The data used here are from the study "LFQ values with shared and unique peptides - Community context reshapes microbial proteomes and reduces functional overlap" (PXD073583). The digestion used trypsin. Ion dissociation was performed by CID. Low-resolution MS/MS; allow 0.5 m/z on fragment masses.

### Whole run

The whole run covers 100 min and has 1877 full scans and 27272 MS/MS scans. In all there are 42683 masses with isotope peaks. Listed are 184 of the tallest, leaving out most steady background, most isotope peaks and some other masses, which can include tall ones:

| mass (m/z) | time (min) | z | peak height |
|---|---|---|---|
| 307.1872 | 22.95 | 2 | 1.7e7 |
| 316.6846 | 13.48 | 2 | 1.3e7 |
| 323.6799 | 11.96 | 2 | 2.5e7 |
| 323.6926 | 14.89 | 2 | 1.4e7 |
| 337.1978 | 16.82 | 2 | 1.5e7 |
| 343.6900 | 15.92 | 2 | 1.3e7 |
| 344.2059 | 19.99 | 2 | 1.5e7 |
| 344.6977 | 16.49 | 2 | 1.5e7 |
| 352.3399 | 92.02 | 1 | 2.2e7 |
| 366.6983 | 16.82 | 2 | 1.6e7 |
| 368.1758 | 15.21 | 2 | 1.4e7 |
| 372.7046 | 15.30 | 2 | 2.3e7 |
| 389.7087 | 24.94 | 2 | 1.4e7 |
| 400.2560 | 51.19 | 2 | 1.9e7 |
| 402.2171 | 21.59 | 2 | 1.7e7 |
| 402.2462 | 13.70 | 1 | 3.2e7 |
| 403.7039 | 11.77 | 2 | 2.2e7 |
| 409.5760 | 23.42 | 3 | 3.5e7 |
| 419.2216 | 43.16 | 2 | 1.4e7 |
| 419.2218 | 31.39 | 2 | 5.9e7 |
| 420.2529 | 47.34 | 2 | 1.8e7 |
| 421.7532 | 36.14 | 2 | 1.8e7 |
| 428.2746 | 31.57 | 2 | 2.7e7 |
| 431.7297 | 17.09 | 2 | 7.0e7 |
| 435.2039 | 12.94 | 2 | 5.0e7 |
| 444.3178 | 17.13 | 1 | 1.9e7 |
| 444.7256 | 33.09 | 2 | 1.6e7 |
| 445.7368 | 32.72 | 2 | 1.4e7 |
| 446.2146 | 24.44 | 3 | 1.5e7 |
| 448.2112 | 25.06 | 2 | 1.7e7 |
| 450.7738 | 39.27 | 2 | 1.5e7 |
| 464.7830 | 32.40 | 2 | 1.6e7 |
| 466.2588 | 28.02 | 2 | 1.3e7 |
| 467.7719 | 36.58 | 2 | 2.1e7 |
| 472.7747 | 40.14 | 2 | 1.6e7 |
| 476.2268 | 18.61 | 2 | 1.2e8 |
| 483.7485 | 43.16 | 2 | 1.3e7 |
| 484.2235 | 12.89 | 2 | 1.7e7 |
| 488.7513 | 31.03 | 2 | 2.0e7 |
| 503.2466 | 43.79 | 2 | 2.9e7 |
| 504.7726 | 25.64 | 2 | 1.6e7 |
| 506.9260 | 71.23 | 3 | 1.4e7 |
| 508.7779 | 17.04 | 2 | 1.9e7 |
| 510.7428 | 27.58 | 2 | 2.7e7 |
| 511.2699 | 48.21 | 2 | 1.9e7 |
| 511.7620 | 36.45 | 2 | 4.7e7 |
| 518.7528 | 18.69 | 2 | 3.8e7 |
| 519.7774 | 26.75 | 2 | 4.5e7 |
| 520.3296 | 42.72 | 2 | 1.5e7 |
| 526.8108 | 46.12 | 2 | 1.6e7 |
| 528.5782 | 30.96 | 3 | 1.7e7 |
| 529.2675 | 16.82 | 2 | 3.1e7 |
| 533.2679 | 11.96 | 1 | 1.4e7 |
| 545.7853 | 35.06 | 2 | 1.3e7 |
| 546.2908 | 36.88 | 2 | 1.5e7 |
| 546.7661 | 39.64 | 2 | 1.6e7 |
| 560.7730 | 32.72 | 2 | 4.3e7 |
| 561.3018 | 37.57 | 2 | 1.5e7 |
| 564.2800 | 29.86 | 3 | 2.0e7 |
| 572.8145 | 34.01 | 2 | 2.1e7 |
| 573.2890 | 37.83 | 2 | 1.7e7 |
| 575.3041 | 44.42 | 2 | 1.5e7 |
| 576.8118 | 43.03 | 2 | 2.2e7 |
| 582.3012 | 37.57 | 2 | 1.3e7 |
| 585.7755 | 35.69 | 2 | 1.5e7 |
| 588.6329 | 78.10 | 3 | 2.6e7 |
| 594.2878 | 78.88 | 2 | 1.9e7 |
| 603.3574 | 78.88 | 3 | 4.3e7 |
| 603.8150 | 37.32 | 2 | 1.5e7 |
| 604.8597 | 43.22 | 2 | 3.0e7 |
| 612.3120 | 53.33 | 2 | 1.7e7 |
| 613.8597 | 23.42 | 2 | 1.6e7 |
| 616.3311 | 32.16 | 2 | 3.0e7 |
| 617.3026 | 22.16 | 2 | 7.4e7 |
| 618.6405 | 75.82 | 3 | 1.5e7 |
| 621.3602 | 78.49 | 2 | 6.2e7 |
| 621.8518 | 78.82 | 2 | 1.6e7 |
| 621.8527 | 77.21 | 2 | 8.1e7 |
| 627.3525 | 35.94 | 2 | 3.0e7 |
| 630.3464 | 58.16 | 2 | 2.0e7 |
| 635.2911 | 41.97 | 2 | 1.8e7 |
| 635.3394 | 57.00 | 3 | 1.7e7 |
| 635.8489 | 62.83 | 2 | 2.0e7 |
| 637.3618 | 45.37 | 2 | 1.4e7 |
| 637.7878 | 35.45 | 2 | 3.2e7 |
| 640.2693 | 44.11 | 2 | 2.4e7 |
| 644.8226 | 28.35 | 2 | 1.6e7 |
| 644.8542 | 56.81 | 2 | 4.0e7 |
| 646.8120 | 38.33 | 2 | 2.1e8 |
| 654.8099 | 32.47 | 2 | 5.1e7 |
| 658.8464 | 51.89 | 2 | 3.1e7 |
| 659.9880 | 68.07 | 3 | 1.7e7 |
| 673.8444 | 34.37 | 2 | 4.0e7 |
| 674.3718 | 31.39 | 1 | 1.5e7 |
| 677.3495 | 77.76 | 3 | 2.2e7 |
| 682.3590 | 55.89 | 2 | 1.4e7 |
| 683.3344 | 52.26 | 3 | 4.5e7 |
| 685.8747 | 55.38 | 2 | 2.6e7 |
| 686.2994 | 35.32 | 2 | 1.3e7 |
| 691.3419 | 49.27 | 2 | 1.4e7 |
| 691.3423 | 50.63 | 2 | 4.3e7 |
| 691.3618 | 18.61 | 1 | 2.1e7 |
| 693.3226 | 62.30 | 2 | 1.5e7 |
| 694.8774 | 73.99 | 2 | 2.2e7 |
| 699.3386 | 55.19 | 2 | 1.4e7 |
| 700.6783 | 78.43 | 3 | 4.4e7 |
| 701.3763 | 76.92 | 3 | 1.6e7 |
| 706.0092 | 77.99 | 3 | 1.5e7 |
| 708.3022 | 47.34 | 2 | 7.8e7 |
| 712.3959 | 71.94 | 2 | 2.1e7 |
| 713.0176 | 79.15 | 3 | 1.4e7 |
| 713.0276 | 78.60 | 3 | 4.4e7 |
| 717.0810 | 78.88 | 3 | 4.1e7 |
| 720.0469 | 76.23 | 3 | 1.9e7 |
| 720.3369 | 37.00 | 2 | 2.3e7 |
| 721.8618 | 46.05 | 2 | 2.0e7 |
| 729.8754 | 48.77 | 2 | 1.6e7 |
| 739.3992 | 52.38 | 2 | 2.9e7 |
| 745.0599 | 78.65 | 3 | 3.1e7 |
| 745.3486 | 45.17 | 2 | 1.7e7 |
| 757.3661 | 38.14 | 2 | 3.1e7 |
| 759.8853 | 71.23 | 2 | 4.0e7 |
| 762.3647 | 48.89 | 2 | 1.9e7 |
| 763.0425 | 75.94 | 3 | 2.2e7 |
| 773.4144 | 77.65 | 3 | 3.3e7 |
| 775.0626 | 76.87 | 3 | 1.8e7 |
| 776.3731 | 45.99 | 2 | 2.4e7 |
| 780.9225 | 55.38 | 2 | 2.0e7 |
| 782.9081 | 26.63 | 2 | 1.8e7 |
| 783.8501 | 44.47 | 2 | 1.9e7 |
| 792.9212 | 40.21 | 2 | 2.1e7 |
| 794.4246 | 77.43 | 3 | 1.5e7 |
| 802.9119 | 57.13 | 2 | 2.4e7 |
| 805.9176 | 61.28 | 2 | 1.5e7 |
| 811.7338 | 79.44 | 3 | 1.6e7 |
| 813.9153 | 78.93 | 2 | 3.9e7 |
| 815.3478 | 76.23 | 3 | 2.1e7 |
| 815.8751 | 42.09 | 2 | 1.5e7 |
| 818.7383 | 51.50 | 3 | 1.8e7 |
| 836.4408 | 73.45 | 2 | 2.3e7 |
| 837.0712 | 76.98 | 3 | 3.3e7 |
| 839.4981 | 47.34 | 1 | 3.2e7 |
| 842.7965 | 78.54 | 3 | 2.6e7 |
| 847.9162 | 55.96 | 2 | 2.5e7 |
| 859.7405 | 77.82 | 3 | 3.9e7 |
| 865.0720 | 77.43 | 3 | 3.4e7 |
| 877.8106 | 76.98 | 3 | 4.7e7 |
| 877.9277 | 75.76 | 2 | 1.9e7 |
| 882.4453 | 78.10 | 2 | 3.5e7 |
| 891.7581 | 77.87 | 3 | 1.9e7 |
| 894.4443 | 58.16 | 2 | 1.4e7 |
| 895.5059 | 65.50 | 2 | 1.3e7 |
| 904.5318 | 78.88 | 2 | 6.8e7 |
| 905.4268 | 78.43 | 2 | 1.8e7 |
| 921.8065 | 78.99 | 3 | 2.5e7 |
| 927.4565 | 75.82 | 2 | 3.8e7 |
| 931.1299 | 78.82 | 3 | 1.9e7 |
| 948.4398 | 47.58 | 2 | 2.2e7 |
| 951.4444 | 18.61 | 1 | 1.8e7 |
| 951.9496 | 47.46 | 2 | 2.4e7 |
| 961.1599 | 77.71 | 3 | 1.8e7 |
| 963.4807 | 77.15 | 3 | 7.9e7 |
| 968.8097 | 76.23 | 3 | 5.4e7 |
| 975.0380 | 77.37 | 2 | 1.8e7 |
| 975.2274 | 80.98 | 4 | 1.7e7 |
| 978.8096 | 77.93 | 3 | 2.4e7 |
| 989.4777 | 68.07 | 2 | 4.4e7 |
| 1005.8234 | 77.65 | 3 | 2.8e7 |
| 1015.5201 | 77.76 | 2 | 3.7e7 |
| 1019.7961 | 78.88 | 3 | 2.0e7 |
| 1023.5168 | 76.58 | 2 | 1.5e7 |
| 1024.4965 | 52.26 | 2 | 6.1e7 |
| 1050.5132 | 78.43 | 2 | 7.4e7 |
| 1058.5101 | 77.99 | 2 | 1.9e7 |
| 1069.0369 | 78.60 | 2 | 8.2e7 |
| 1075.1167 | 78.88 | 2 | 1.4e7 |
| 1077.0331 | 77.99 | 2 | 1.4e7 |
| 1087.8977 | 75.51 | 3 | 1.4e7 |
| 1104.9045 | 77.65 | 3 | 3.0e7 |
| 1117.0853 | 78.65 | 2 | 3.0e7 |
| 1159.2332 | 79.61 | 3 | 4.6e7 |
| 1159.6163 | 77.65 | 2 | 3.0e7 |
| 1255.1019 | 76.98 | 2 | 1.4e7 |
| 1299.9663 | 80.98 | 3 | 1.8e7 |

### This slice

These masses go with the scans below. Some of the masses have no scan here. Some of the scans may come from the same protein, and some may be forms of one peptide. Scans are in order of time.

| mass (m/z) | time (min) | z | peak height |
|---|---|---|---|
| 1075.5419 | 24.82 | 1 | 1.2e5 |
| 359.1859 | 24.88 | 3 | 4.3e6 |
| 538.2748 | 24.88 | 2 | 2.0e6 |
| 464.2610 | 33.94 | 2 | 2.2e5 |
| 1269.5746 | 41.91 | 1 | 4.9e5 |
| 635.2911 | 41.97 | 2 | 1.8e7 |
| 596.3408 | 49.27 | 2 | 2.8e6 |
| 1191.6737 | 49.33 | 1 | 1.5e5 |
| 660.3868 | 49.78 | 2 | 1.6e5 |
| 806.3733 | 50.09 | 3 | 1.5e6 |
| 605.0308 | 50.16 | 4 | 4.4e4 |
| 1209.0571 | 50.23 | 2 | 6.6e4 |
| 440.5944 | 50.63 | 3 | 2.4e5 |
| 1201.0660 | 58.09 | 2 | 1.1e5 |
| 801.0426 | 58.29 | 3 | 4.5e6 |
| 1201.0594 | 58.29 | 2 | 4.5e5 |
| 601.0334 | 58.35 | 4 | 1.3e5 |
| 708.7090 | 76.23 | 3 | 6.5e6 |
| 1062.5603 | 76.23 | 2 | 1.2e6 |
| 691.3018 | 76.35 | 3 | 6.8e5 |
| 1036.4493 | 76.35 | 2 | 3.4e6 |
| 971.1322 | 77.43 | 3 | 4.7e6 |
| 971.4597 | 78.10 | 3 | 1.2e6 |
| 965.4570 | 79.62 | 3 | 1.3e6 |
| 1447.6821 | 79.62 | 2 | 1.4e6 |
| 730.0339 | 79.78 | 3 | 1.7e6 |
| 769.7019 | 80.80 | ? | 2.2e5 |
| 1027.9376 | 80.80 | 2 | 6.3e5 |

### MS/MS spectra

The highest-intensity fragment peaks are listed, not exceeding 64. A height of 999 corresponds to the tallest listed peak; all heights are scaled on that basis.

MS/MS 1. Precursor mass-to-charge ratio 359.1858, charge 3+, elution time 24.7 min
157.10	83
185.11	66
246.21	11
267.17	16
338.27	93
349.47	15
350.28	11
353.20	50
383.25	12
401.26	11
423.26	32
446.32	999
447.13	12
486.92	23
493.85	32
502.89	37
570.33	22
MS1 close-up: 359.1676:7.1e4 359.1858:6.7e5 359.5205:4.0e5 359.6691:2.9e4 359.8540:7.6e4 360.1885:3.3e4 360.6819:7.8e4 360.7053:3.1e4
Best hit: AITDYHEVK [high, 99%]
Source protein: Phosphoglucomutase (SAMN02745229_04039, A0A1M6G7G0, Butyrivibrio fibrisolvens)
Fragment assignments:
ion	m/z
y7^2	446.32
y5^2	338.27
a2	157.10
b2	185.11
p-H2O^3	353.20
y8^2	502.89
y8-H2O^2	493.85
b4	401.26

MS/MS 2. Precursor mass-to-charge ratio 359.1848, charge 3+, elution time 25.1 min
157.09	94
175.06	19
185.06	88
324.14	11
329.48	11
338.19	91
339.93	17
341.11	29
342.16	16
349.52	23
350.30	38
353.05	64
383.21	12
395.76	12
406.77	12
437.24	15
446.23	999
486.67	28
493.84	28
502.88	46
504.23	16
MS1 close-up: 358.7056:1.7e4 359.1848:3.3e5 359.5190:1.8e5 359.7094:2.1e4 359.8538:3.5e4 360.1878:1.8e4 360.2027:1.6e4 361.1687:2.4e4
The same precursor as scan 1 and at about the same time. The peaks in common include that scan's b2, y5^2, y7^2 and y8^2.
Best hit: AITDYHEVK [fairly high, 95%]
Source protein: Phosphoglucomutase (SAMN02745229_04039, A0A1M6G7G0, Butyrivibrio fibrisolvens)
Fragment assignments:
ion	m/z
y7^2	446.23
a2	157.09
y5^2	338.19
b2	185.06
y8^2	502.88
y8-H2O^2	493.84

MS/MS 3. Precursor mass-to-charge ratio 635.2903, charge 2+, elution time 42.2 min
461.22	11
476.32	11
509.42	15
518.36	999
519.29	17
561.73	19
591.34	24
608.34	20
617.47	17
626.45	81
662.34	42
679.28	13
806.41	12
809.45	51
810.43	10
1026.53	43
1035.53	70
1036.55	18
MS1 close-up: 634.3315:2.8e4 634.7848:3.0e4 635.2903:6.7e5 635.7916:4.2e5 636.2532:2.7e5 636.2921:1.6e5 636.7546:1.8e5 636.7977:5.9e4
Best hit: FSPEFADETAR [high, 99%]
Source protein: Phosphoglucomutase (SAMN02745229_04039, A0A1M6G7G0, Butyrivibrio fibrisolvens)
Fragment assignments:
ion	m/z
y9^2	518.36
p-H2O^2	626.45
y9	1035.53
y7	809.45
y6	662.34
y5	591.34
b5	608.34
y9 iso1	1036.55
y4	476.32
b4	461.22
y7 iso1	810.43

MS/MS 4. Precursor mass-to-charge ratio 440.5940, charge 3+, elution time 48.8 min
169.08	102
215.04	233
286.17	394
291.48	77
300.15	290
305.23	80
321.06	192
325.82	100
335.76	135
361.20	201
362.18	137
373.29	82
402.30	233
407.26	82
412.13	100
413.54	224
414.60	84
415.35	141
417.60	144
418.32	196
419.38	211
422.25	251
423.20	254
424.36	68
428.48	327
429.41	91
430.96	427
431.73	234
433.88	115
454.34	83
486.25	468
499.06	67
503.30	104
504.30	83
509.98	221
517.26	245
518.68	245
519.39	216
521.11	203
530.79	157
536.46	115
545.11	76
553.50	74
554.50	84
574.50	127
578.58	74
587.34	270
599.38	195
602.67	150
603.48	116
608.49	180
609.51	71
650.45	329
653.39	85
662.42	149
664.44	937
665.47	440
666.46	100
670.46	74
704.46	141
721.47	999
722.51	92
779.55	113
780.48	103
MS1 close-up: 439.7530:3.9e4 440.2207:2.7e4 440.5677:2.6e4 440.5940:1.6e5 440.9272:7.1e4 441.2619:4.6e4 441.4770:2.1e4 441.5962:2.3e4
Best hit: KATQGLANYILK [high, 99%]
Source protein: Phosphoglucomutase (SAMN02745229_04039, A0A1M6G7G0, Butyrivibrio fibrisolvens)
Fragment assignments:
ion	m/z
y6	721.47
b5	486.25
y5	650.45
b6^2	300.15
b11^2 or y11-H2O^2	587.34
y4-NH3	519.39
y6^2	361.20
b6	599.38
b10^2	530.79
b7^2	335.76
y4	536.46
y6 iso1	722.51
y3	373.29
b6-H2O^2	291.48
b11-H2O^2	578.58
b7	670.46

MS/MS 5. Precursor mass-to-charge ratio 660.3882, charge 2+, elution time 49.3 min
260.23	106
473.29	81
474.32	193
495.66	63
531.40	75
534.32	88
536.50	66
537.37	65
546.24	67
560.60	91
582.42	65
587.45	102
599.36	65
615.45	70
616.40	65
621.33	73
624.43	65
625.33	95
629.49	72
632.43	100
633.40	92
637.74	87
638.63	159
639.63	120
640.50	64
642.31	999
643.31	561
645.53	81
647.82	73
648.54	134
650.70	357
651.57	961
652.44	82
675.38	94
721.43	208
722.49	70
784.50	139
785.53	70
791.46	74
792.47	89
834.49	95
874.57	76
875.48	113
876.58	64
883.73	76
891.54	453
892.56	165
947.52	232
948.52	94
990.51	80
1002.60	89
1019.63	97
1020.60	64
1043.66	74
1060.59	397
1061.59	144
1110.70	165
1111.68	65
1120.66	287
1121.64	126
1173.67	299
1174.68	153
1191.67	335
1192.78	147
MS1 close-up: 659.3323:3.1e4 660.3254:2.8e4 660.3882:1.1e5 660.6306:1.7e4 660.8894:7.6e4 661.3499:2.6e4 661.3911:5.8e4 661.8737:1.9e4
Same neutral mass as scan 4, in a different charge state. Recurring here: that scan's b6, y4 and y6.
Best hit: KATQGLANYILK [high, 99%]
Source protein: Phosphoglucomutase (SAMN02745229_04039, A0A1M6G7G0, Butyrivibrio fibrisolvens)
Fragment assignments:
ion	m/z
p-H2O^2	651.57
y8	891.54
b10	1060.59
y11	1191.67
b11	1173.67
y10	1120.66
b9	947.52
y6	721.43
b9^2	474.32
y8 iso1	892.56
y11 iso1	1192.78
b10 iso1	1061.59
b8	784.50
y10 iso1	1121.64
y2	260.23
b11^2 or y11-H2O^2	587.45
y5-H2O	632.43
y9	1019.63
y7	834.49
b9 iso1	948.52
y9-NH3	1002.60
y8-NH3	874.57
b10-NH3	1043.66
y6 iso1	722.49
b8 iso1	785.53
y4	536.50
b6-NH3	582.42
b6	599.36
y9 iso1	1020.60

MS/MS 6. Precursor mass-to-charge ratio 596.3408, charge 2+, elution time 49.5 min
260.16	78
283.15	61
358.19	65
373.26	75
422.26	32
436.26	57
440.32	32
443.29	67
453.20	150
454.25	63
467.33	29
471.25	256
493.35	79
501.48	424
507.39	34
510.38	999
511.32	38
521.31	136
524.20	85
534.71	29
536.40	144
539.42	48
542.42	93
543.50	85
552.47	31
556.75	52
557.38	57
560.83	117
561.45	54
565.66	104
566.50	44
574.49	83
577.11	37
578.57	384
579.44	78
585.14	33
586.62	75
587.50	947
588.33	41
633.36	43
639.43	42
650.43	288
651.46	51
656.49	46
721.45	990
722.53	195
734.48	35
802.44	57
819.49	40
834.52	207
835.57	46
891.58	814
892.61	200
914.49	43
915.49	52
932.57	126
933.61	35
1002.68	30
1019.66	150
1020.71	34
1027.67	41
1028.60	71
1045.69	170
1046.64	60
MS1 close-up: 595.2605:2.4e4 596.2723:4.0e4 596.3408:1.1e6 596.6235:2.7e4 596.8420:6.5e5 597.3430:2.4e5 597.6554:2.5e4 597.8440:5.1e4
Relative to scan 4, the neutral mass is about 128.09 Da lighter. Shared peaks include that scan's y3, y4, y5 and y6. Moved by the same mass: that scan's b5 to 358.19 (b4 here), b6 to 471.25 (b5 here), b7 to 542.42 (b6 here).
Best hit: ATQGLANYILK [high, 99%]
Source protein: Phosphoglucomutase (SAMN02745229_04039, A0A1M6G7G0, Butyrivibrio fibrisolvens)
Fragment assignments:
ion	m/z
y9^2	510.38
y6	721.45
p-H2O^2	587.50
y8	891.58
y5	650.43
b5	471.25
y7	834.52
y8 iso1	892.61
y6 iso1	722.53
b10	1045.69
y9	1019.66
b5-H2O	453.20
y4	536.40
b9	932.57
y10^2	560.83
b6	542.42
y2	260.16
y3	373.26
b10-NH3	1028.60
a5	443.29
b4	358.19
b3-H2O	283.15
b10 iso1	1046.64
b8-NH3	802.44
b9-NH3	915.49
y5 iso1	651.46
y7 iso1	835.57
b7	656.49
y5-NH3	633.36
b9-H2O	914.49
b7-NH3	639.43
b10-H2O	1027.67
b8	819.49
b9 iso1	933.61
y9 iso1	1020.71
y9-NH3	1002.68

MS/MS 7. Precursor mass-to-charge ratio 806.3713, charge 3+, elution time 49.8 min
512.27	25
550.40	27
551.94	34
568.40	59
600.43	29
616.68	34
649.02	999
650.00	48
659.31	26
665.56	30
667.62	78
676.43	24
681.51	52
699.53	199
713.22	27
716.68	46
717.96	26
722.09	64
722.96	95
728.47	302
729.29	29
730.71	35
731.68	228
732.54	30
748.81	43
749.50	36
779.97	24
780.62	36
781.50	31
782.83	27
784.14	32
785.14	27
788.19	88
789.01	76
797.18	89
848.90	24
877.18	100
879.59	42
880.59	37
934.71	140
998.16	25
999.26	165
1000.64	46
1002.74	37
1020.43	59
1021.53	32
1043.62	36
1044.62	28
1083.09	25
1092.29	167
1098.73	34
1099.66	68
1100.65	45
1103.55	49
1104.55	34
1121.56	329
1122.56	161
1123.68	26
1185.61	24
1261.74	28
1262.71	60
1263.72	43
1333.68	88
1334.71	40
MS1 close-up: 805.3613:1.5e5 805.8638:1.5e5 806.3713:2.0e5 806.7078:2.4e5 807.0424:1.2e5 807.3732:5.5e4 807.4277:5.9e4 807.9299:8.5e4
Best hit: AYWEDGAQVTPPHDTGIM[Oxidation]DAVK [high, 99%]
Source protein: Phosphoglucomutase (SAMN02745229_04039, A0A1M6G7G0, Butyrivibrio fibrisolvens)
Fragment assignments:
ion	m/z
y12^2	649.02
b10	1121.56
y20^3	728.47
y13^2	699.53
y20^2	1092.29
y19^2	999.26
b10 iso1	1122.56
y18^2	934.71
y17^2	877.18
b9	1020.43
b9 iso1	1021.53
y11^2	600.43

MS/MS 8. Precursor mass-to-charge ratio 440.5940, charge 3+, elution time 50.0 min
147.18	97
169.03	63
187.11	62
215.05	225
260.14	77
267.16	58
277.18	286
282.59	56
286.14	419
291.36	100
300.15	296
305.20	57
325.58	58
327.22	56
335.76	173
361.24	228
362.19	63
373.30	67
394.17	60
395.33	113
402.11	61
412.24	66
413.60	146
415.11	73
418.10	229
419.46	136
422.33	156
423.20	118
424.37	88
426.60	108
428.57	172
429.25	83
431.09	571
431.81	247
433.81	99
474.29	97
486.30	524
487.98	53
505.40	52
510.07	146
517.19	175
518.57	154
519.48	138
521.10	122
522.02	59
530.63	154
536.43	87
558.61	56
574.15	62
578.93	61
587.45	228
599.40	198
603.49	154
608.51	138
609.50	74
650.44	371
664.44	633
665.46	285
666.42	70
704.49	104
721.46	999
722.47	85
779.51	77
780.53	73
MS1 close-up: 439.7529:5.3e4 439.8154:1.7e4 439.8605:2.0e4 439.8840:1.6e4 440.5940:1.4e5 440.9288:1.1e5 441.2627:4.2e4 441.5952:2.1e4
Same precursor as scan 4. The peaks in common include scan 4's b6, b6^2, b7^2, y3, y4, y5, y6 and y6^2.
Best hit: KATQGLANYILK [high, 99%]
Source protein: Phosphoglucomutase (SAMN02745229_04039, A0A1M6G7G0, Butyrivibrio fibrisolvens)
Fragment assignments:
ion	m/z
y6	721.46
b5	486.30
y5	650.44
b6^2	300.15
y7^2	418.10
b11^2 or y11-H2O^2	587.45
y6^2	361.24
b6	599.40
b7^2	335.76
b6-H2O^2	291.36
y1	147.18
b9^2	474.29
y4	536.43
y6 iso1	722.47
b4	429.25
y2	260.14
y3	373.30
b4-NH3	412.24

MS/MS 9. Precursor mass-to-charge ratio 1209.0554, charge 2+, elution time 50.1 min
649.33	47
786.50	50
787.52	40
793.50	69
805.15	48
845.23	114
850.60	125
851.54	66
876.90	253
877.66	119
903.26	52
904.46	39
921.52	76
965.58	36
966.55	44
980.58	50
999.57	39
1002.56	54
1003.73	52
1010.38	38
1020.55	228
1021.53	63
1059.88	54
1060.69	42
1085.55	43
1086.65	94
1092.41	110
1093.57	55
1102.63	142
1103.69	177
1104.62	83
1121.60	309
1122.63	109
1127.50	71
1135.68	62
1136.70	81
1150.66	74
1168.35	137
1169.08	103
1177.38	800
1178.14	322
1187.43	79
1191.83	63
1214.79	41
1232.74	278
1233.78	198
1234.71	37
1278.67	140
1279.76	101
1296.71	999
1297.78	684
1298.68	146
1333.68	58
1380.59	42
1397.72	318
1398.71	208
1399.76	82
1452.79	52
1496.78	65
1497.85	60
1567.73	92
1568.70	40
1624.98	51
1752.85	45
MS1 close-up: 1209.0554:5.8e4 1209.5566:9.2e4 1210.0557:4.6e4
The same neutral mass as scan 7, in a different charge state and at about the same time. Recurring here: scan 7's b9, b10, y17^2 and y20^2.
Best hit: AYWEDGAQVTPPHDTGIM[Oxidation]DAVK [high, 99%]
Source protein: Phosphoglucomutase (SAMN02745229_04039, A0A1M6G7G0, Butyrivibrio fibrisolvens)
Fragment assignments:
ion	m/z
y12	1296.71
y12 iso1	1297.78
y13	1397.72
b10	1121.60
y17^2	876.90
b9	1020.55
y13 iso1	1398.71
b10-H2O	1103.69
y10	1102.63
y12-H2O	1278.67
y8	850.60
y20^2	1092.41
b10 iso1	1122.63
y12-H2O iso1	1279.76
b20^2	1086.65
b14	1567.73
b8	921.52
b7	793.50
y8 iso1	851.54
y14	1496.78
b9 iso1	1021.53
y14 iso1	1497.85
b9-H2O	1002.56
b13	1452.79
y15	1624.98
y17	1752.85
y10-NH3	1085.55
b14 iso1	1568.70
y9	965.58

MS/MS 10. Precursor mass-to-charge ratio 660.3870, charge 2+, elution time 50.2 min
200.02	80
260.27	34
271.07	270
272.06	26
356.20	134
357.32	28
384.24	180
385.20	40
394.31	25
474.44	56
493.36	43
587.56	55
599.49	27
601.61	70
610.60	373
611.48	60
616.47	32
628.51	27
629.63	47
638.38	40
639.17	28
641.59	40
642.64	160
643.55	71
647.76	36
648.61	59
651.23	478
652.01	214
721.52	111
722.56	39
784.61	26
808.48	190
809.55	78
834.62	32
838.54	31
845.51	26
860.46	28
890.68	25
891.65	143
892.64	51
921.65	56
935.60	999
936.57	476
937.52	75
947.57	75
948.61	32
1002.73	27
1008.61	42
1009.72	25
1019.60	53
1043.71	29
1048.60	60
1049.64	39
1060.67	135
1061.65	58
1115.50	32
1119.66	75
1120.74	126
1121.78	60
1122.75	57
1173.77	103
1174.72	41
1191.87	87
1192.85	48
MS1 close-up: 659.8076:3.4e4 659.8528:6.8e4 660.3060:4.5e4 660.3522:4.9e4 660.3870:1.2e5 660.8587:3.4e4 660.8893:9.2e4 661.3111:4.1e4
The same neutral mass as scan 8, at another charge and at about the same time. Recurring here: that scan's b6, y2 and y6.
Best hit: KATQGLANYILK [high, 99%]
Source protein: Phosphoglucomutase (SAMN02745229_04039, A0A1M6G7G0, Butyrivibrio fibrisolvens)
Fragment assignments:
ion	m/z
p-H2O^2	651.23
y8	891.65
b10	1060.67
y10	1120.74
y6	721.52
b11	1173.77
y11	1191.87
b9	947.57
y10 iso1	1121.78
b10 iso1	1061.65
y9	1019.60
y8 iso1	892.64
y11 iso1	1192.85
y6 iso1	722.56
y2	260.27
b9 iso1	948.61
y7	834.62
b10-NH3	1043.71
y9-NH3	1002.73
b6	599.49
b8	784.61

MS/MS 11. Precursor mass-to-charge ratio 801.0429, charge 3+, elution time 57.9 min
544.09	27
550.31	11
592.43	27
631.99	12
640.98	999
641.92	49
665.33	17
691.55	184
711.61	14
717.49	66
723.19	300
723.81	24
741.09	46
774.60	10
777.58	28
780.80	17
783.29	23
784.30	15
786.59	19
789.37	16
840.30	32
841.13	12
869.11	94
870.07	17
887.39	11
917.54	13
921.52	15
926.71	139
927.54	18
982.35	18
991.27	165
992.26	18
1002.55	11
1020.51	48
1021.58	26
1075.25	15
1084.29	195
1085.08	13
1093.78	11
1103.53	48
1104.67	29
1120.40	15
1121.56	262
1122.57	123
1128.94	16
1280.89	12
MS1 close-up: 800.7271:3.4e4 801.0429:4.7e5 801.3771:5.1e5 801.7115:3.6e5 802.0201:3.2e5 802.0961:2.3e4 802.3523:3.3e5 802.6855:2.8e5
Compared with scan 7, the neutral mass is about 15.99 Da lighter. The peaks in common include that scan's b9 and b10. Shifted by that mass, divided by the ion's charge: scan 7's y11^2 to 592.43, y12^2 to 640.98, y13^2 to 691.55, y17^2 to 869.11, y18^2 to 926.71.
Best hit: AYWEDGAQVTPPHDTGIMDAVK [high, 99%]
Source protein: Phosphoglucomutase (SAMN02745229_04039, A0A1M6G7G0, Butyrivibrio fibrisolvens)
Fragment assignments:
ion	m/z
y12^2	640.98
y20^3	723.19
b10	1121.56
y20^2	1084.29
y13^2	691.55
y19^2	991.27
y18^2	926.71
b10 iso1	1122.57
y17^2	869.11
b10-H2O	1103.53
b9	1020.51
y14^2	741.09
y16^2	840.30
b10-H2O iso1	1104.67
y21^3	777.58
y11^2	592.43
y10^2	544.09
b9 iso1	1021.58

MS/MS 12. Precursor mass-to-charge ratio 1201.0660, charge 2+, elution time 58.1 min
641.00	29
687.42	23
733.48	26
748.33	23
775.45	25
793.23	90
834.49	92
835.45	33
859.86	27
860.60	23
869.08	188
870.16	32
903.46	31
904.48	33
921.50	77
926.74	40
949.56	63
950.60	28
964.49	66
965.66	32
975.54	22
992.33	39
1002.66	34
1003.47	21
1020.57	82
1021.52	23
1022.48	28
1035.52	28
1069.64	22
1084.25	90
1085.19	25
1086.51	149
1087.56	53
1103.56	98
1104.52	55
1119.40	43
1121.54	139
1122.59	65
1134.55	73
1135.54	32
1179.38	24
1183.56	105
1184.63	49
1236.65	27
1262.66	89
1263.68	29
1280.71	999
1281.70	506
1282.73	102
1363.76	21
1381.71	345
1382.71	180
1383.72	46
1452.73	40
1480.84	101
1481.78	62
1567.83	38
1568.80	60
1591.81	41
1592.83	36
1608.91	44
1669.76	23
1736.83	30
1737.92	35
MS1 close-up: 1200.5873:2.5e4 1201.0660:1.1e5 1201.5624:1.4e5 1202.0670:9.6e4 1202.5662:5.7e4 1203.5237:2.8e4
The same neutral mass as scan 11, in a different charge state and at about the same time. Shared peaks include that scan's b9, b10, y12^2, y17^2 and y20^2.
Best hit: AYWEDGAQVTPPHDTGIMDAVK [fairly high, 90%]
Source protein: Phosphoglucomutase (SAMN02745229_04039, A0A1M6G7G0, Butyrivibrio fibrisolvens)
Fragment assignments:
ion	m/z
y12	1280.71
y12 iso1	1281.70
y13	1381.71
y17^2	869.08
y13 iso1	1382.71
y10	1086.51
b10	1121.54
y11	1183.56
y14	1480.84
b10-H2O	1103.56
y8	834.49
y20^2	1084.25
b7	793.23
y12-H2O	1262.66
b9	1020.57
b8	921.50
b10 iso1	1122.59
y9	949.56
y14 iso1	1481.78
y10 iso1	1087.56
y11 iso1	1184.63
y15	1608.91
y15-NH3	1591.81
b13	1452.73
b14	1567.83
y15-NH3 iso1	1592.83
y17 iso1	1737.92
b8-NH3	904.48
y8 iso1	835.45
b8-H2O	903.46
y17	1736.83
y12^2	641.00
y9 iso1	950.60
y7	733.48
b7-H2O	775.45
b9 iso1	1021.52
y13-H2O	1363.76

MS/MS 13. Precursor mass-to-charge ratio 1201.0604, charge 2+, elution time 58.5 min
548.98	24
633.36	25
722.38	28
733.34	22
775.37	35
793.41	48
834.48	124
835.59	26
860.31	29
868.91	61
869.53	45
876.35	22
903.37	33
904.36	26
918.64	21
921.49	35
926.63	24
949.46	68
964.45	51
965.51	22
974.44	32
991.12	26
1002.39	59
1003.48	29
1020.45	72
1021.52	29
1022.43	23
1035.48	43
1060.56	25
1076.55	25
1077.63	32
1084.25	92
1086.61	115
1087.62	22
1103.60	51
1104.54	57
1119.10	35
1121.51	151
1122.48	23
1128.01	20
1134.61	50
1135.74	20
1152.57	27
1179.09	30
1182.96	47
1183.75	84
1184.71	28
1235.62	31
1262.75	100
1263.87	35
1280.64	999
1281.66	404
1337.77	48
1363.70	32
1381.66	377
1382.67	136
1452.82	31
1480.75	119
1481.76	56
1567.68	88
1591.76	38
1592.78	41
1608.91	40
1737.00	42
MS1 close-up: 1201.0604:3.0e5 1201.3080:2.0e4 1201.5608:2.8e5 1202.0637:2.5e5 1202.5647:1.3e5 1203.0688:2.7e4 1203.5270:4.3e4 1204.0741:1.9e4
The same neutral mass as scan 11, in a different charge state. The peaks in common include scan 11's b9, b10, y17^2, y18^2, y19^2 and y20^2.
Best hit: AYWEDGAQVTPPHDTGIMDAVK [high, 99%]
Source protein: Phosphoglucomutase (SAMN02745229_04039, A0A1M6G7G0, Butyrivibrio fibrisolvens)
Fragment assignments:
ion	m/z
y12	1280.64
y12 iso1	1281.66
y13	1381.66
b10	1121.51
y13 iso1	1382.67
y8	834.48
y14	1480.75
y10	1086.61
y12-H2O	1262.75
y20^2	1084.25
b14	1567.68
y11	1183.75
b9	1020.45
y9	949.46
y17^2	868.91
b9-H2O	1002.39
b10-NH3	1104.54
y14 iso1	1481.76
b10-H2O	1103.60
b7	793.41
y17	1737.00
y15-NH3 iso1	1592.78
y15	1608.91
y15-NH3	1591.76
b8	921.49
y12-H2O iso1	1263.87
b7-H2O	775.37
b8-H2O	903.37
y13-H2O	1363.70
b9 iso1	1021.52
y11 iso1	1184.71
b6	722.38
y8 iso1	835.59
y19^2	991.12
y18^2	926.63
b10 iso1	1122.48
y7	733.34
y10 iso1	1087.62

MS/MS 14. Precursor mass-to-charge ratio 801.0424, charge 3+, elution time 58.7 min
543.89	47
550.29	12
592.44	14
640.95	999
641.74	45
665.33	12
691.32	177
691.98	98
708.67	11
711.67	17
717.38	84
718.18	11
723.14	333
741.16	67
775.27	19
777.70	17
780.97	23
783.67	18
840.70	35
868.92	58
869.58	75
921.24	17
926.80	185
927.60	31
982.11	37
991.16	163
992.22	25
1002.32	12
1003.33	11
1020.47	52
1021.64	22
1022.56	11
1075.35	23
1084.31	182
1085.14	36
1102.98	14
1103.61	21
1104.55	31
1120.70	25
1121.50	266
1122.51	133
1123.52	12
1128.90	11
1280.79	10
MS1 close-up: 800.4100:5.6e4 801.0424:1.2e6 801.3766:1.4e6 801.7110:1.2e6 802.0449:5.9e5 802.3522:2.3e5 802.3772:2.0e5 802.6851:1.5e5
The same neutral mass as scan 13, at another charge and at about the same time. Recurring here: scan 13's b9, b10, y17^2, y18^2, y19^2 and y20^2.
Best hit: AYWEDGAQVTPPHDTGIMDAVK [fairly high, 90%]
Source protein: Phosphoglucomutase (SAMN02745229_04039, A0A1M6G7G0, Butyrivibrio fibrisolvens)
Fragment assignments:
ion	m/z
y12^2	640.95
y20^3	723.14
b10	1121.50
y18^2	926.80
y20^2	1084.31
y13^2	691.32
y19^2	991.16
b10 iso1	1122.51
y14^2	741.16
y17^2	868.92
b9	1020.47
y10^2	543.89
y19-H2O^2	982.11
y16^2	840.70
b10-NH3	1104.55
b9 iso1	1021.64
b10-H2O	1103.61

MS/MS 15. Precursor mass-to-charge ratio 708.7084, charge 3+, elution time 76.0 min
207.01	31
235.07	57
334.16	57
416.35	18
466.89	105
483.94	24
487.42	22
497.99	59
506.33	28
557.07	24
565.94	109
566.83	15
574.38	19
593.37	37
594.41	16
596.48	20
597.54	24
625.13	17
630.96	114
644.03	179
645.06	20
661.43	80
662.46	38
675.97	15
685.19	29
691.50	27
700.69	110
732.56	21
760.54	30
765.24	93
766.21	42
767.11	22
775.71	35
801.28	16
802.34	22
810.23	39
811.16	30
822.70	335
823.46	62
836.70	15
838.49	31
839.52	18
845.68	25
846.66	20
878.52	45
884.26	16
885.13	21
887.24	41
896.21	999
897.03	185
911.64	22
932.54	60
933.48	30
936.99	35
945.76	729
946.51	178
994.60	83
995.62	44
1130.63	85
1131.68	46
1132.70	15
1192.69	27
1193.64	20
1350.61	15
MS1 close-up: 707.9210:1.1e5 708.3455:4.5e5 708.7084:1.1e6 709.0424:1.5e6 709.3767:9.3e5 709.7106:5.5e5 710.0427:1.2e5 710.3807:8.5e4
Best hit: AYVFDELRPTPELSFALR [high, 99%]
Source protein: Phosphoglucomutase (SAMN02745229_04039, A0A1M6G7G0, Butyrivibrio fibrisolvens)
Fragment assignments:
ion	m/z
y15^2	896.21
y16^2	945.76
y14^2	822.70
y11^2	644.03
y16^3	630.96
y12^2	700.69
y10^2	565.94
y8^2	466.89
y13^2	765.24
y10	1130.63
b8	994.60
y8	932.54
b8^2	497.99
b3	334.16
b2	235.07
y10 iso1	1131.68
b8 iso1	995.62
y5	593.37
b7	838.49
y8 iso1	933.48
y4	506.33
y12-H2O^2	691.50
b10	1192.69
b10 iso1	1193.64
b7 iso1	839.52
y5 iso1	594.41

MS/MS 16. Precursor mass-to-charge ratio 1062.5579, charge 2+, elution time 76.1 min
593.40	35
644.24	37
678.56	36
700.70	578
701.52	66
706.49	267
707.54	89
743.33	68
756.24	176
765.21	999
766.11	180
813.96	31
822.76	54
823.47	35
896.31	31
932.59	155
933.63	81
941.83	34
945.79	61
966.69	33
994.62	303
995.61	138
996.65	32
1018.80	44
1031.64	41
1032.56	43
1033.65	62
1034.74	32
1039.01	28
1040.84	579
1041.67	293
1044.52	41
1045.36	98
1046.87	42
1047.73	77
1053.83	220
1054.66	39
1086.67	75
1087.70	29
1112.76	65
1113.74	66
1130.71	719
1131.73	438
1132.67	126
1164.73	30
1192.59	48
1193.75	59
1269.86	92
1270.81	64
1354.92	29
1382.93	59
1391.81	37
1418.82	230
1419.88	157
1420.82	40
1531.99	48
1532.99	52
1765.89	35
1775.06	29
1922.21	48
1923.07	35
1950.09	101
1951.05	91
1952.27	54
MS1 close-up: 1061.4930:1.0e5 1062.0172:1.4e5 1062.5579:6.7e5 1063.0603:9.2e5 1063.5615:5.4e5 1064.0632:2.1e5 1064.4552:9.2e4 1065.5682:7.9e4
Same neutral mass as scan 15, at another charge and at about the same time. Recurring here: that scan's b10, y5, y8, y10, y12^2, y13^2, y14^2 and y16^2.
Best hit: AYVFDELRPTPELSFALR [high, 99%]
Source protein: Phosphoglucomutase (SAMN02745229_04039, A0A1M6G7G0, Butyrivibrio fibrisolvens)
Fragment assignments:
ion	m/z
y13^2	765.21
y10	1130.71
y12^2	700.70
y10 iso1	1131.73
b8	994.62
y6	706.49
b12	1418.82
p-H2O^2	1053.83
y13-H2O^2	756.24
b12 iso1	1419.88
y8	932.59
b8 iso1	995.61
b17	1950.09
y11-NH3	1269.86
b17 iso1	1951.05
y6 iso1	707.54
y8 iso1	933.63
y10-NH3	1113.74
y10-H2O	1112.76
y11-NH3 iso1	1270.81
y9	1033.65
y16^2	945.79
y12-NH3	1382.93
y14^2	822.76
b13 iso1	1532.99
b10	1192.59
b13	1531.99
b15	1765.89
y5	593.40
y9 iso1	1034.74
a10	1164.73

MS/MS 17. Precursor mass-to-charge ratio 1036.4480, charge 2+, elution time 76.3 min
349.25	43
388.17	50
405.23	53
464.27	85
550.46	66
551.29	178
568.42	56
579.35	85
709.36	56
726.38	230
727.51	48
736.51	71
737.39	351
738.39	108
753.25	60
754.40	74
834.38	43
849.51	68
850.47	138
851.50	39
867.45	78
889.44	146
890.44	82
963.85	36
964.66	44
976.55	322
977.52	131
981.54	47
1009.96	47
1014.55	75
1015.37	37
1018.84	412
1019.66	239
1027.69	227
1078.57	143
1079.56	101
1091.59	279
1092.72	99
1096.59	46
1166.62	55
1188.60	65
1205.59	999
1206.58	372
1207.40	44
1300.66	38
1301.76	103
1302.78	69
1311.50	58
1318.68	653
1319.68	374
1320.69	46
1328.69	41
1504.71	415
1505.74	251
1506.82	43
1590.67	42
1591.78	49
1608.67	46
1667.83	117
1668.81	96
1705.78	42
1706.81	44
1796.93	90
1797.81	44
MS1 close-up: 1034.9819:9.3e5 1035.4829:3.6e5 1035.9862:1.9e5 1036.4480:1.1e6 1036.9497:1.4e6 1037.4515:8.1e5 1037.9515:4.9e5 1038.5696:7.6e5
Best hit: QFEYWLNDSYFDDTTK [high, 99%]
Source protein: Phosphoglucomutase (SAMN02745229_04039, A0A1M6G7G0, Butyrivibrio fibrisolvens)
Fragment assignments:
ion	m/z
y10	1205.59
y11	1318.68
y12	1504.71
y11 iso1	1319.68
y10 iso1	1206.58
b5-NH3	737.39
y8	976.55
y9	1091.59
y12 iso1	1505.74
y6	726.38
p-H2O^2	1027.69
b4-NH3	551.29
y7	889.44
b8-H2O	1078.57
b6-NH3	850.47
y8 iso1	977.52
y13	1667.83
b5-NH3 iso1	738.39
y9 iso1	1092.72
y13 iso1	1668.81
y14	1796.93
y5	579.35
y4	464.27
y7 iso1	890.44
b6	867.45
b5	754.40
b5-H2O	736.51
b6-H2O	849.51
b4-H2O	550.46
y10-NH3	1188.60
b4	568.42
y6-NH3	709.36
b9-NH3	1166.62
b3	405.23
b3-NH3	388.17
b12-NH3	1591.78
y6 iso1	727.51
b7	981.54
b8	1096.59
b12	1608.67
y14 iso1	1797.81
y3	349.25
y13^2	834.38
b12-H2O	1590.67
b13-H2O	1705.78
b10-H2O	1328.69
b6-NH3 iso1	851.50
y11-H2O	1300.66

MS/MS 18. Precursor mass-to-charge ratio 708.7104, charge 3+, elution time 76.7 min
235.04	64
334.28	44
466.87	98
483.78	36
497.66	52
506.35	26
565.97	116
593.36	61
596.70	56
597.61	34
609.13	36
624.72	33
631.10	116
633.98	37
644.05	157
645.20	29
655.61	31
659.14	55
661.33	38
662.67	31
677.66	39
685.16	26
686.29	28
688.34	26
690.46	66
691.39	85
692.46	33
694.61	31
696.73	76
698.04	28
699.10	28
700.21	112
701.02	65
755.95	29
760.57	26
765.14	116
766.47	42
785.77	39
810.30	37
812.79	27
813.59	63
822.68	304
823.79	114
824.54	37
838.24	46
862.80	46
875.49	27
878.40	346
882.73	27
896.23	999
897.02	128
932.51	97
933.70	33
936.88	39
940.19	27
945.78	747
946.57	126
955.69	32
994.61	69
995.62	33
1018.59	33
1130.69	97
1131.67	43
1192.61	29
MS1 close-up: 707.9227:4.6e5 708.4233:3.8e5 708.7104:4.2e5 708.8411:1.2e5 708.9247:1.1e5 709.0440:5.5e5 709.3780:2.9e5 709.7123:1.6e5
Same precursor as scan 15. Shared peaks include scan 15's y10^2, y11^2, y12^2, y13^2, y14^2, y15^2, y16^2 and y16^3.
Best hit: AYVFDELRPTPELSFALR [high, 99%]
Source protein: Phosphoglucomutase (SAMN02745229_04039, A0A1M6G7G0, Butyrivibrio fibrisolvens)
Fragment assignments:
ion	m/z
y15^2	896.23
y16^2	945.78
y14^2	822.68
y11^2	644.05
y16^3	631.10
y13^2	765.14
y10^2	565.97
y12^2	700.21
y8^2	466.87
y10	1130.69
y8	932.51
y12-H2O^2	691.39
b8	994.61
b2	235.04
y5	593.36
b3	334.28
y10 iso1	1131.67
b13^2	766.47
b8 iso1	995.62
y8 iso1	933.70
b10	1192.61
y4	506.35

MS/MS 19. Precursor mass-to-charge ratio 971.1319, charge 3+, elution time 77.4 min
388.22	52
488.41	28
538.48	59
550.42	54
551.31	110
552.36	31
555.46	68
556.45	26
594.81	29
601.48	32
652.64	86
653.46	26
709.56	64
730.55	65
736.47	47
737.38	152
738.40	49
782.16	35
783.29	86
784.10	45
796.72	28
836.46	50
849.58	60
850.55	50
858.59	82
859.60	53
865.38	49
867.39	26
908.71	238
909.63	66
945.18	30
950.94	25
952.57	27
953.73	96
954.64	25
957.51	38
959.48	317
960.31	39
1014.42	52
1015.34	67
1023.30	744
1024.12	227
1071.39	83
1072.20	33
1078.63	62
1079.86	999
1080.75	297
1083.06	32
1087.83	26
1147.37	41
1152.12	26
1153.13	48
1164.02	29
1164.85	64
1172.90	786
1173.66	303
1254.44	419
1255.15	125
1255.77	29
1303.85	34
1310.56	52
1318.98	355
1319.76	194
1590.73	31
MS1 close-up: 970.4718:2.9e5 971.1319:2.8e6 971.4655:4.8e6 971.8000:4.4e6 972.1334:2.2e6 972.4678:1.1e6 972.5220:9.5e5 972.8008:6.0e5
Best hit: QFEYWLNDSYFDDTTKQELLSIR [high, 99%]
Source protein: Phosphoglucomutase (SAMN02745229_04039, A0A1M6G7G0, Butyrivibrio fibrisolvens)
Fragment assignments:
ion	m/z
y18^2	1079.86
y19^2	1172.90
y17^2	1023.30
y20^2	1254.44
y21^2	1318.98
y15^2	908.71
b5-NH3	737.38
b4-NH3	551.31
y11^2	652.64
y13^2	783.29
y7	858.59
y6	730.55
y7 iso1	859.60
b3-NH3	388.22
y5	601.48
b4-NH3 iso1	552.36
b12-H2O	1590.73
y10^2	594.81
y4	488.41
y9	1087.83
b6	867.39

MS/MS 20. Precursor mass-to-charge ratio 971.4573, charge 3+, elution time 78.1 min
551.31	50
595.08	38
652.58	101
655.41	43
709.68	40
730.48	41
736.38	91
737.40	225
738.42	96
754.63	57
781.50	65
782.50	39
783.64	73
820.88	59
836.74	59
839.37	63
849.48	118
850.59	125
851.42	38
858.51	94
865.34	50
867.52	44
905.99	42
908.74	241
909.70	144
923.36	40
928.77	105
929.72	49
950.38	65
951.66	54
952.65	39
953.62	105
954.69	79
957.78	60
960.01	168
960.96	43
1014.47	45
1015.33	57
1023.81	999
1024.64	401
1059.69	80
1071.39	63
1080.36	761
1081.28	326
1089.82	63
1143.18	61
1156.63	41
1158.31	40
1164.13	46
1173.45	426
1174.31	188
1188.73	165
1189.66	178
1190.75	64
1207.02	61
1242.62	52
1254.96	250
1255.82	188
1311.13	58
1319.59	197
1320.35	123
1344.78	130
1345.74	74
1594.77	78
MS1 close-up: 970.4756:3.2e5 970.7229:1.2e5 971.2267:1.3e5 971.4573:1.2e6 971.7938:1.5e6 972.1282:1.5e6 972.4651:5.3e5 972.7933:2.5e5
Relative to scan 19, this peptide measures about 0.98 Da heavier. Recurring here: scan 19's b6, y6, y7, y10^2, y11^2, y13^2, y15^2 and y18^2.
Best hit: QFEYWLN[Deamidated]DSYFDDTTKQELLSIR [medium, 65%] / QFEYWLNDSYFDDTTKQ[Deamidated]ELLSIR [very low, 5%]
The fragments leave the site open.
Source protein: Phosphoglucomutase (SAMN02745229_04039, A0A1M6G7G0, Butyrivibrio fibrisolvens), if the peptide is right
Fragment assignments for the leading candidate:
ion	m/z
y17^2	1023.81
y18^2	1080.36
y19^2	1173.45
y20^2	1254.96
y15^2	908.74
b5-NH3	737.40
y21^2 or a10	1319.59
y10	1188.73
b6-H2O	849.48
y22^3	928.77
y11^2	652.58
b5-NH3 iso1	738.42
y7	858.51
b5-H2O	736.38
y13^2	783.64
b4-NH3	551.31
b6	867.52
y6	730.48
y10^2	595.08

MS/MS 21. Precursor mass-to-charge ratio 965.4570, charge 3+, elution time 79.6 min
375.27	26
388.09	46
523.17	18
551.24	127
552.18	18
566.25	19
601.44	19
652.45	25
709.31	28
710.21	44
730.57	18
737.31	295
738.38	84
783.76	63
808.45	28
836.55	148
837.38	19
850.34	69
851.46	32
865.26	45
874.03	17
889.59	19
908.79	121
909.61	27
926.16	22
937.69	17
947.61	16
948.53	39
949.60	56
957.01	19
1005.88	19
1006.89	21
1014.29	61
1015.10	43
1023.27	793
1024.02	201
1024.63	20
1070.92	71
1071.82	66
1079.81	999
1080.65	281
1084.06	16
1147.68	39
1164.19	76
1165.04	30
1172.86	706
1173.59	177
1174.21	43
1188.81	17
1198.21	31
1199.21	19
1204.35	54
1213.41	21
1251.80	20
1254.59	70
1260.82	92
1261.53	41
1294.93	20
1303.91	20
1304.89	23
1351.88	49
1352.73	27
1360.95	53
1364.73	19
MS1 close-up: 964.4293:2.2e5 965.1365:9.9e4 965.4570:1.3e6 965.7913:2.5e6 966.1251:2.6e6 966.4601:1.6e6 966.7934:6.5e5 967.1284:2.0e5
Relative to scan 19, this peptide measures about 17.02 Da lighter. The peaks in common include that scan's y5, y11^2, y15^2, y17^2, y18^2 and y19^2. Shifted by that mass: scan 19's b6 to 850.34.
Best hit: [Gln->pyro-Glu]-QFEYWLNDSYFDDTTKQELLSIR [high, 99%]
Source protein: Phosphoglucomutase (SAMN02745229_04039, A0A1M6G7G0, Butyrivibrio fibrisolvens)
Fragment assignments:
ion	m/z
y18^2	1079.81
y17^2	1023.27
y19^2	1172.86
b5	737.31
y20^3	836.55
b4	551.24
y15^2	908.79
b20^2	1260.82
b5 iso1	738.38
b6	850.34
b3	388.09
b18^2	1147.68
b6 iso1	851.46
a5	709.31
y3	375.27
y11^2	652.45
y5	601.44
b4 iso1	552.18

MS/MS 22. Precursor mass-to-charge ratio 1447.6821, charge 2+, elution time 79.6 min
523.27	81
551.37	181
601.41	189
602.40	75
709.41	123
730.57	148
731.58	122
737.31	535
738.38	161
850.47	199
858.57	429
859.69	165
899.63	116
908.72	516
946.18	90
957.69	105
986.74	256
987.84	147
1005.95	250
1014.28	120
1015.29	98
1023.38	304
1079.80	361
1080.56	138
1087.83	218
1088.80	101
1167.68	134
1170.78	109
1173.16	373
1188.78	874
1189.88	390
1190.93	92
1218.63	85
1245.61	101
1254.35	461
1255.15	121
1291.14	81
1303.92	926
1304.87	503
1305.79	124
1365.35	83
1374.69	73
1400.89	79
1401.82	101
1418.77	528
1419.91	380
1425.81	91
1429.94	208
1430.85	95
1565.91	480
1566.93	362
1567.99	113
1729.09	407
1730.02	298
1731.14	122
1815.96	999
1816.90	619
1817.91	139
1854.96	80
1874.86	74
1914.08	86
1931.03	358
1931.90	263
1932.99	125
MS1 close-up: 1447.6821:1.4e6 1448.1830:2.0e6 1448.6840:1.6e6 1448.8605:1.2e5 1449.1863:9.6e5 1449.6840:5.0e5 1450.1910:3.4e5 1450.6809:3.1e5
Same neutral mass as scan 21, in a different charge state and at about the same time. The peaks in common include scan 21's b4, b5, b6, y5, y15^2, y17^2 and y18^2.
Best hit: [Gln->pyro-Glu]-QFEYWLNDSYFDDTTKQELLSIR [high, 99%]
Source protein: Phosphoglucomutase (SAMN02745229_04039, A0A1M6G7G0, Butyrivibrio fibrisolvens)
Fragment assignments:
ion	m/z
y15	1815.96
y11	1303.92
y10	1188.78
y15 iso1	1816.90
b5	737.31
y12	1418.77
y15^2	908.72
y11 iso1	1304.87
y13	1565.91
y20^2	1254.35
y7	858.57
y14	1729.09
y10 iso1	1189.88
y12 iso1	1419.91
y13 iso1	1566.93
y18^2	1079.80
y16	1931.03
y17^2	1023.38
y14 iso1	1730.02
y16 iso1	1931.90
y8	986.74
y9	1087.83
b6	850.47
y5	601.41
b4	551.37
y7 iso1	859.69
b5 iso1	738.38
y6	730.57
y8 iso1	987.84
a5	709.41
y17-H2O^2	1014.28
y15-H2O^2	899.63
y10-H2O	1170.78
y9 iso1	1088.80
y12-NH3	1401.82
y16-NH3	1914.08
a4	523.27
y12-H2O	1400.89
y5 iso1	602.40

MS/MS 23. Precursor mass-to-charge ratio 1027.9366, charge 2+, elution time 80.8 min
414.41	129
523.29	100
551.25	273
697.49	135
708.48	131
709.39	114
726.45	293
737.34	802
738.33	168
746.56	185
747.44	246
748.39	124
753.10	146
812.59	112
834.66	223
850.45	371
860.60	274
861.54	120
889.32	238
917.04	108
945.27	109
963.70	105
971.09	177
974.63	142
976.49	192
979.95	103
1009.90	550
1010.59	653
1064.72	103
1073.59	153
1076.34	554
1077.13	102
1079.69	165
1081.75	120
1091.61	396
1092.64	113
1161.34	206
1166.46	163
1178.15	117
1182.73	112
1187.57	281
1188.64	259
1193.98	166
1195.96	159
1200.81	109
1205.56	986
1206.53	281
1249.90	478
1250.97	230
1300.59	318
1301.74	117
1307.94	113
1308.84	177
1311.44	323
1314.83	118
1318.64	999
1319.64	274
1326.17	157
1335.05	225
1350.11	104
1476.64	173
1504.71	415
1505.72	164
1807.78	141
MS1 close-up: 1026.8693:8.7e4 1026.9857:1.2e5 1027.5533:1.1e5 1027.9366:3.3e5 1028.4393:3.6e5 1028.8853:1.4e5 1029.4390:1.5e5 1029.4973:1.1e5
Against scan 17, the neutral mass is about 17.02 Da lighter. The peaks in common include that scan's y6, y7, y8, y9, y10, y11, y12 and y13^2. Shifted by that mass: that scan's b4 to 551.25, b5 to 737.34, b6 to 850.45.
Best hit: [Gln->pyro-Glu]-QFEYWLNDSYFDDTTK [high, 99%]
Source protein: Phosphoglucomutase (SAMN02745229_04039, A0A1M6G7G0, Butyrivibrio fibrisolvens)
Fragment assignments:
ion	m/z
y11	1318.64
y10	1205.56
b5	737.34
y12	1504.71
y9	1091.61
b6	850.45
y6	726.45
y10-H2O	1187.57
y10 iso1	1206.53
y11 iso1	1319.64
b4	551.25
y10-H2O iso1	1188.64
y7	889.32
y13^2	834.66
y8	976.49
b11	1476.64
b5 iso1	738.33
y12 iso1	1505.72
b9	1166.46
y12^2	753.10
b14	1807.78
y9 iso1	1092.64
a4	523.29

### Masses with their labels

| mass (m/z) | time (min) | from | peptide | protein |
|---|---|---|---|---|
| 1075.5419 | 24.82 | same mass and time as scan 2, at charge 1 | AITDYHEVK | Phosphoglucomutase (A0A1M6G7G0) |
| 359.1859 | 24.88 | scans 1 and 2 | AITDYHEVK | Phosphoglucomutase (A0A1M6G7G0) |
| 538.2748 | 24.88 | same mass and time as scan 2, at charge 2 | AITDYHEVK | Phosphoglucomutase (A0A1M6G7G0) |
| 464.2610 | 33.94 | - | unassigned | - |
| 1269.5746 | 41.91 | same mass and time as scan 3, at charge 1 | FSPEFADETAR | Phosphoglucomutase (A0A1M6G7G0) |
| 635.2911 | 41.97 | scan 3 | FSPEFADETAR | Phosphoglucomutase (A0A1M6G7G0) |
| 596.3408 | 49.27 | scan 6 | ATQGLANYILK | Phosphoglucomutase (A0A1M6G7G0) |
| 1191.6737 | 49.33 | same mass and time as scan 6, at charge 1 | ATQGLANYILK | Phosphoglucomutase (A0A1M6G7G0) |
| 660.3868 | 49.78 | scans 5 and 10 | KATQGLANYILK | Phosphoglucomutase (A0A1M6G7G0) |
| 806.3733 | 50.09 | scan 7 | AYWEDGAQVTPPHDTGIM[Oxidation]DAVK | Phosphoglucomutase (A0A1M6G7G0) |
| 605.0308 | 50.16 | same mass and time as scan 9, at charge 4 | AYWEDGAQVTPPHDTGIM[Oxidation]DAVK | Phosphoglucomutase (A0A1M6G7G0) |
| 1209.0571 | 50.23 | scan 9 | AYWEDGAQVTPPHDTGIM[Oxidation]DAVK | Phosphoglucomutase (A0A1M6G7G0) |
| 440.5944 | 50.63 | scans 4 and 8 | KATQGLANYILK | Phosphoglucomutase (A0A1M6G7G0) |
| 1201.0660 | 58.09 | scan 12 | AYWEDGAQVTPPHDTGIMDAVK | Phosphoglucomutase (A0A1M6G7G0) |
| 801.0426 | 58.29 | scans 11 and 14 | AYWEDGAQVTPPHDTGIMDAVK | Phosphoglucomutase (A0A1M6G7G0) |
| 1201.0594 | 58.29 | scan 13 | AYWEDGAQVTPPHDTGIMDAVK | Phosphoglucomutase (A0A1M6G7G0) |
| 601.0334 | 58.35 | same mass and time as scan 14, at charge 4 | AYWEDGAQVTPPHDTGIMDAVK | Phosphoglucomutase (A0A1M6G7G0) |
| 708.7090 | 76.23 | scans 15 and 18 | AYVFDELRPTPELSFALR | Phosphoglucomutase (A0A1M6G7G0) |
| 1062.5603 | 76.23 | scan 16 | AYVFDELRPTPELSFALR | Phosphoglucomutase (A0A1M6G7G0) |
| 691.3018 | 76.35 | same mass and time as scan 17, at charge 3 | QFEYWLNDSYFDDTTK | Phosphoglucomutase (A0A1M6G7G0) |
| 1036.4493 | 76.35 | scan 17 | QFEYWLNDSYFDDTTK | Phosphoglucomutase (A0A1M6G7G0) |
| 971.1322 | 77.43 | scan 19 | QFEYWLNDSYFDDTTKQELLSIR | Phosphoglucomutase (A0A1M6G7G0) |
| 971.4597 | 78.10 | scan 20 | QFEYWLN[Deamidated]DSYFDDTTKQELLSIR (uncertain) | Phosphoglucomutase (A0A1M6G7G0), if the peptide is right |
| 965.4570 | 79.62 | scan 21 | [Gln->pyro-Glu]-QFEYWLNDSYFDDTTKQELLSIR | Phosphoglucomutase (A0A1M6G7G0) |
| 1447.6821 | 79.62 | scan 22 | [Gln->pyro-Glu]-QFEYWLNDSYFDDTTKQELLSIR | Phosphoglucomutase (A0A1M6G7G0) |
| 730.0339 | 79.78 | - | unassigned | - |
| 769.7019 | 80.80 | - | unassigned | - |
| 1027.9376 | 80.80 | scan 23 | [Gln->pyro-Glu]-QFEYWLNDSYFDDTTK | Phosphoglucomutase (A0A1M6G7G0) |

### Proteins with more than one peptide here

- Scans 1, 2, 3, 4, 5, 6, 7, 8, 9, 10, 11, 12, 13, 14, 15, 16, 17, 18, 19, 21, 22 and 23: 8 peptides of Phosphoglucomutase (SAMN02745229_04039, A0A1M6G7G0, Butyrivibrio fibrisolvens). These scans cover residues 7-29, 68-79, 99-109, 118-135 and 159-189 of its 580 residues. Scan 20 may belong here too.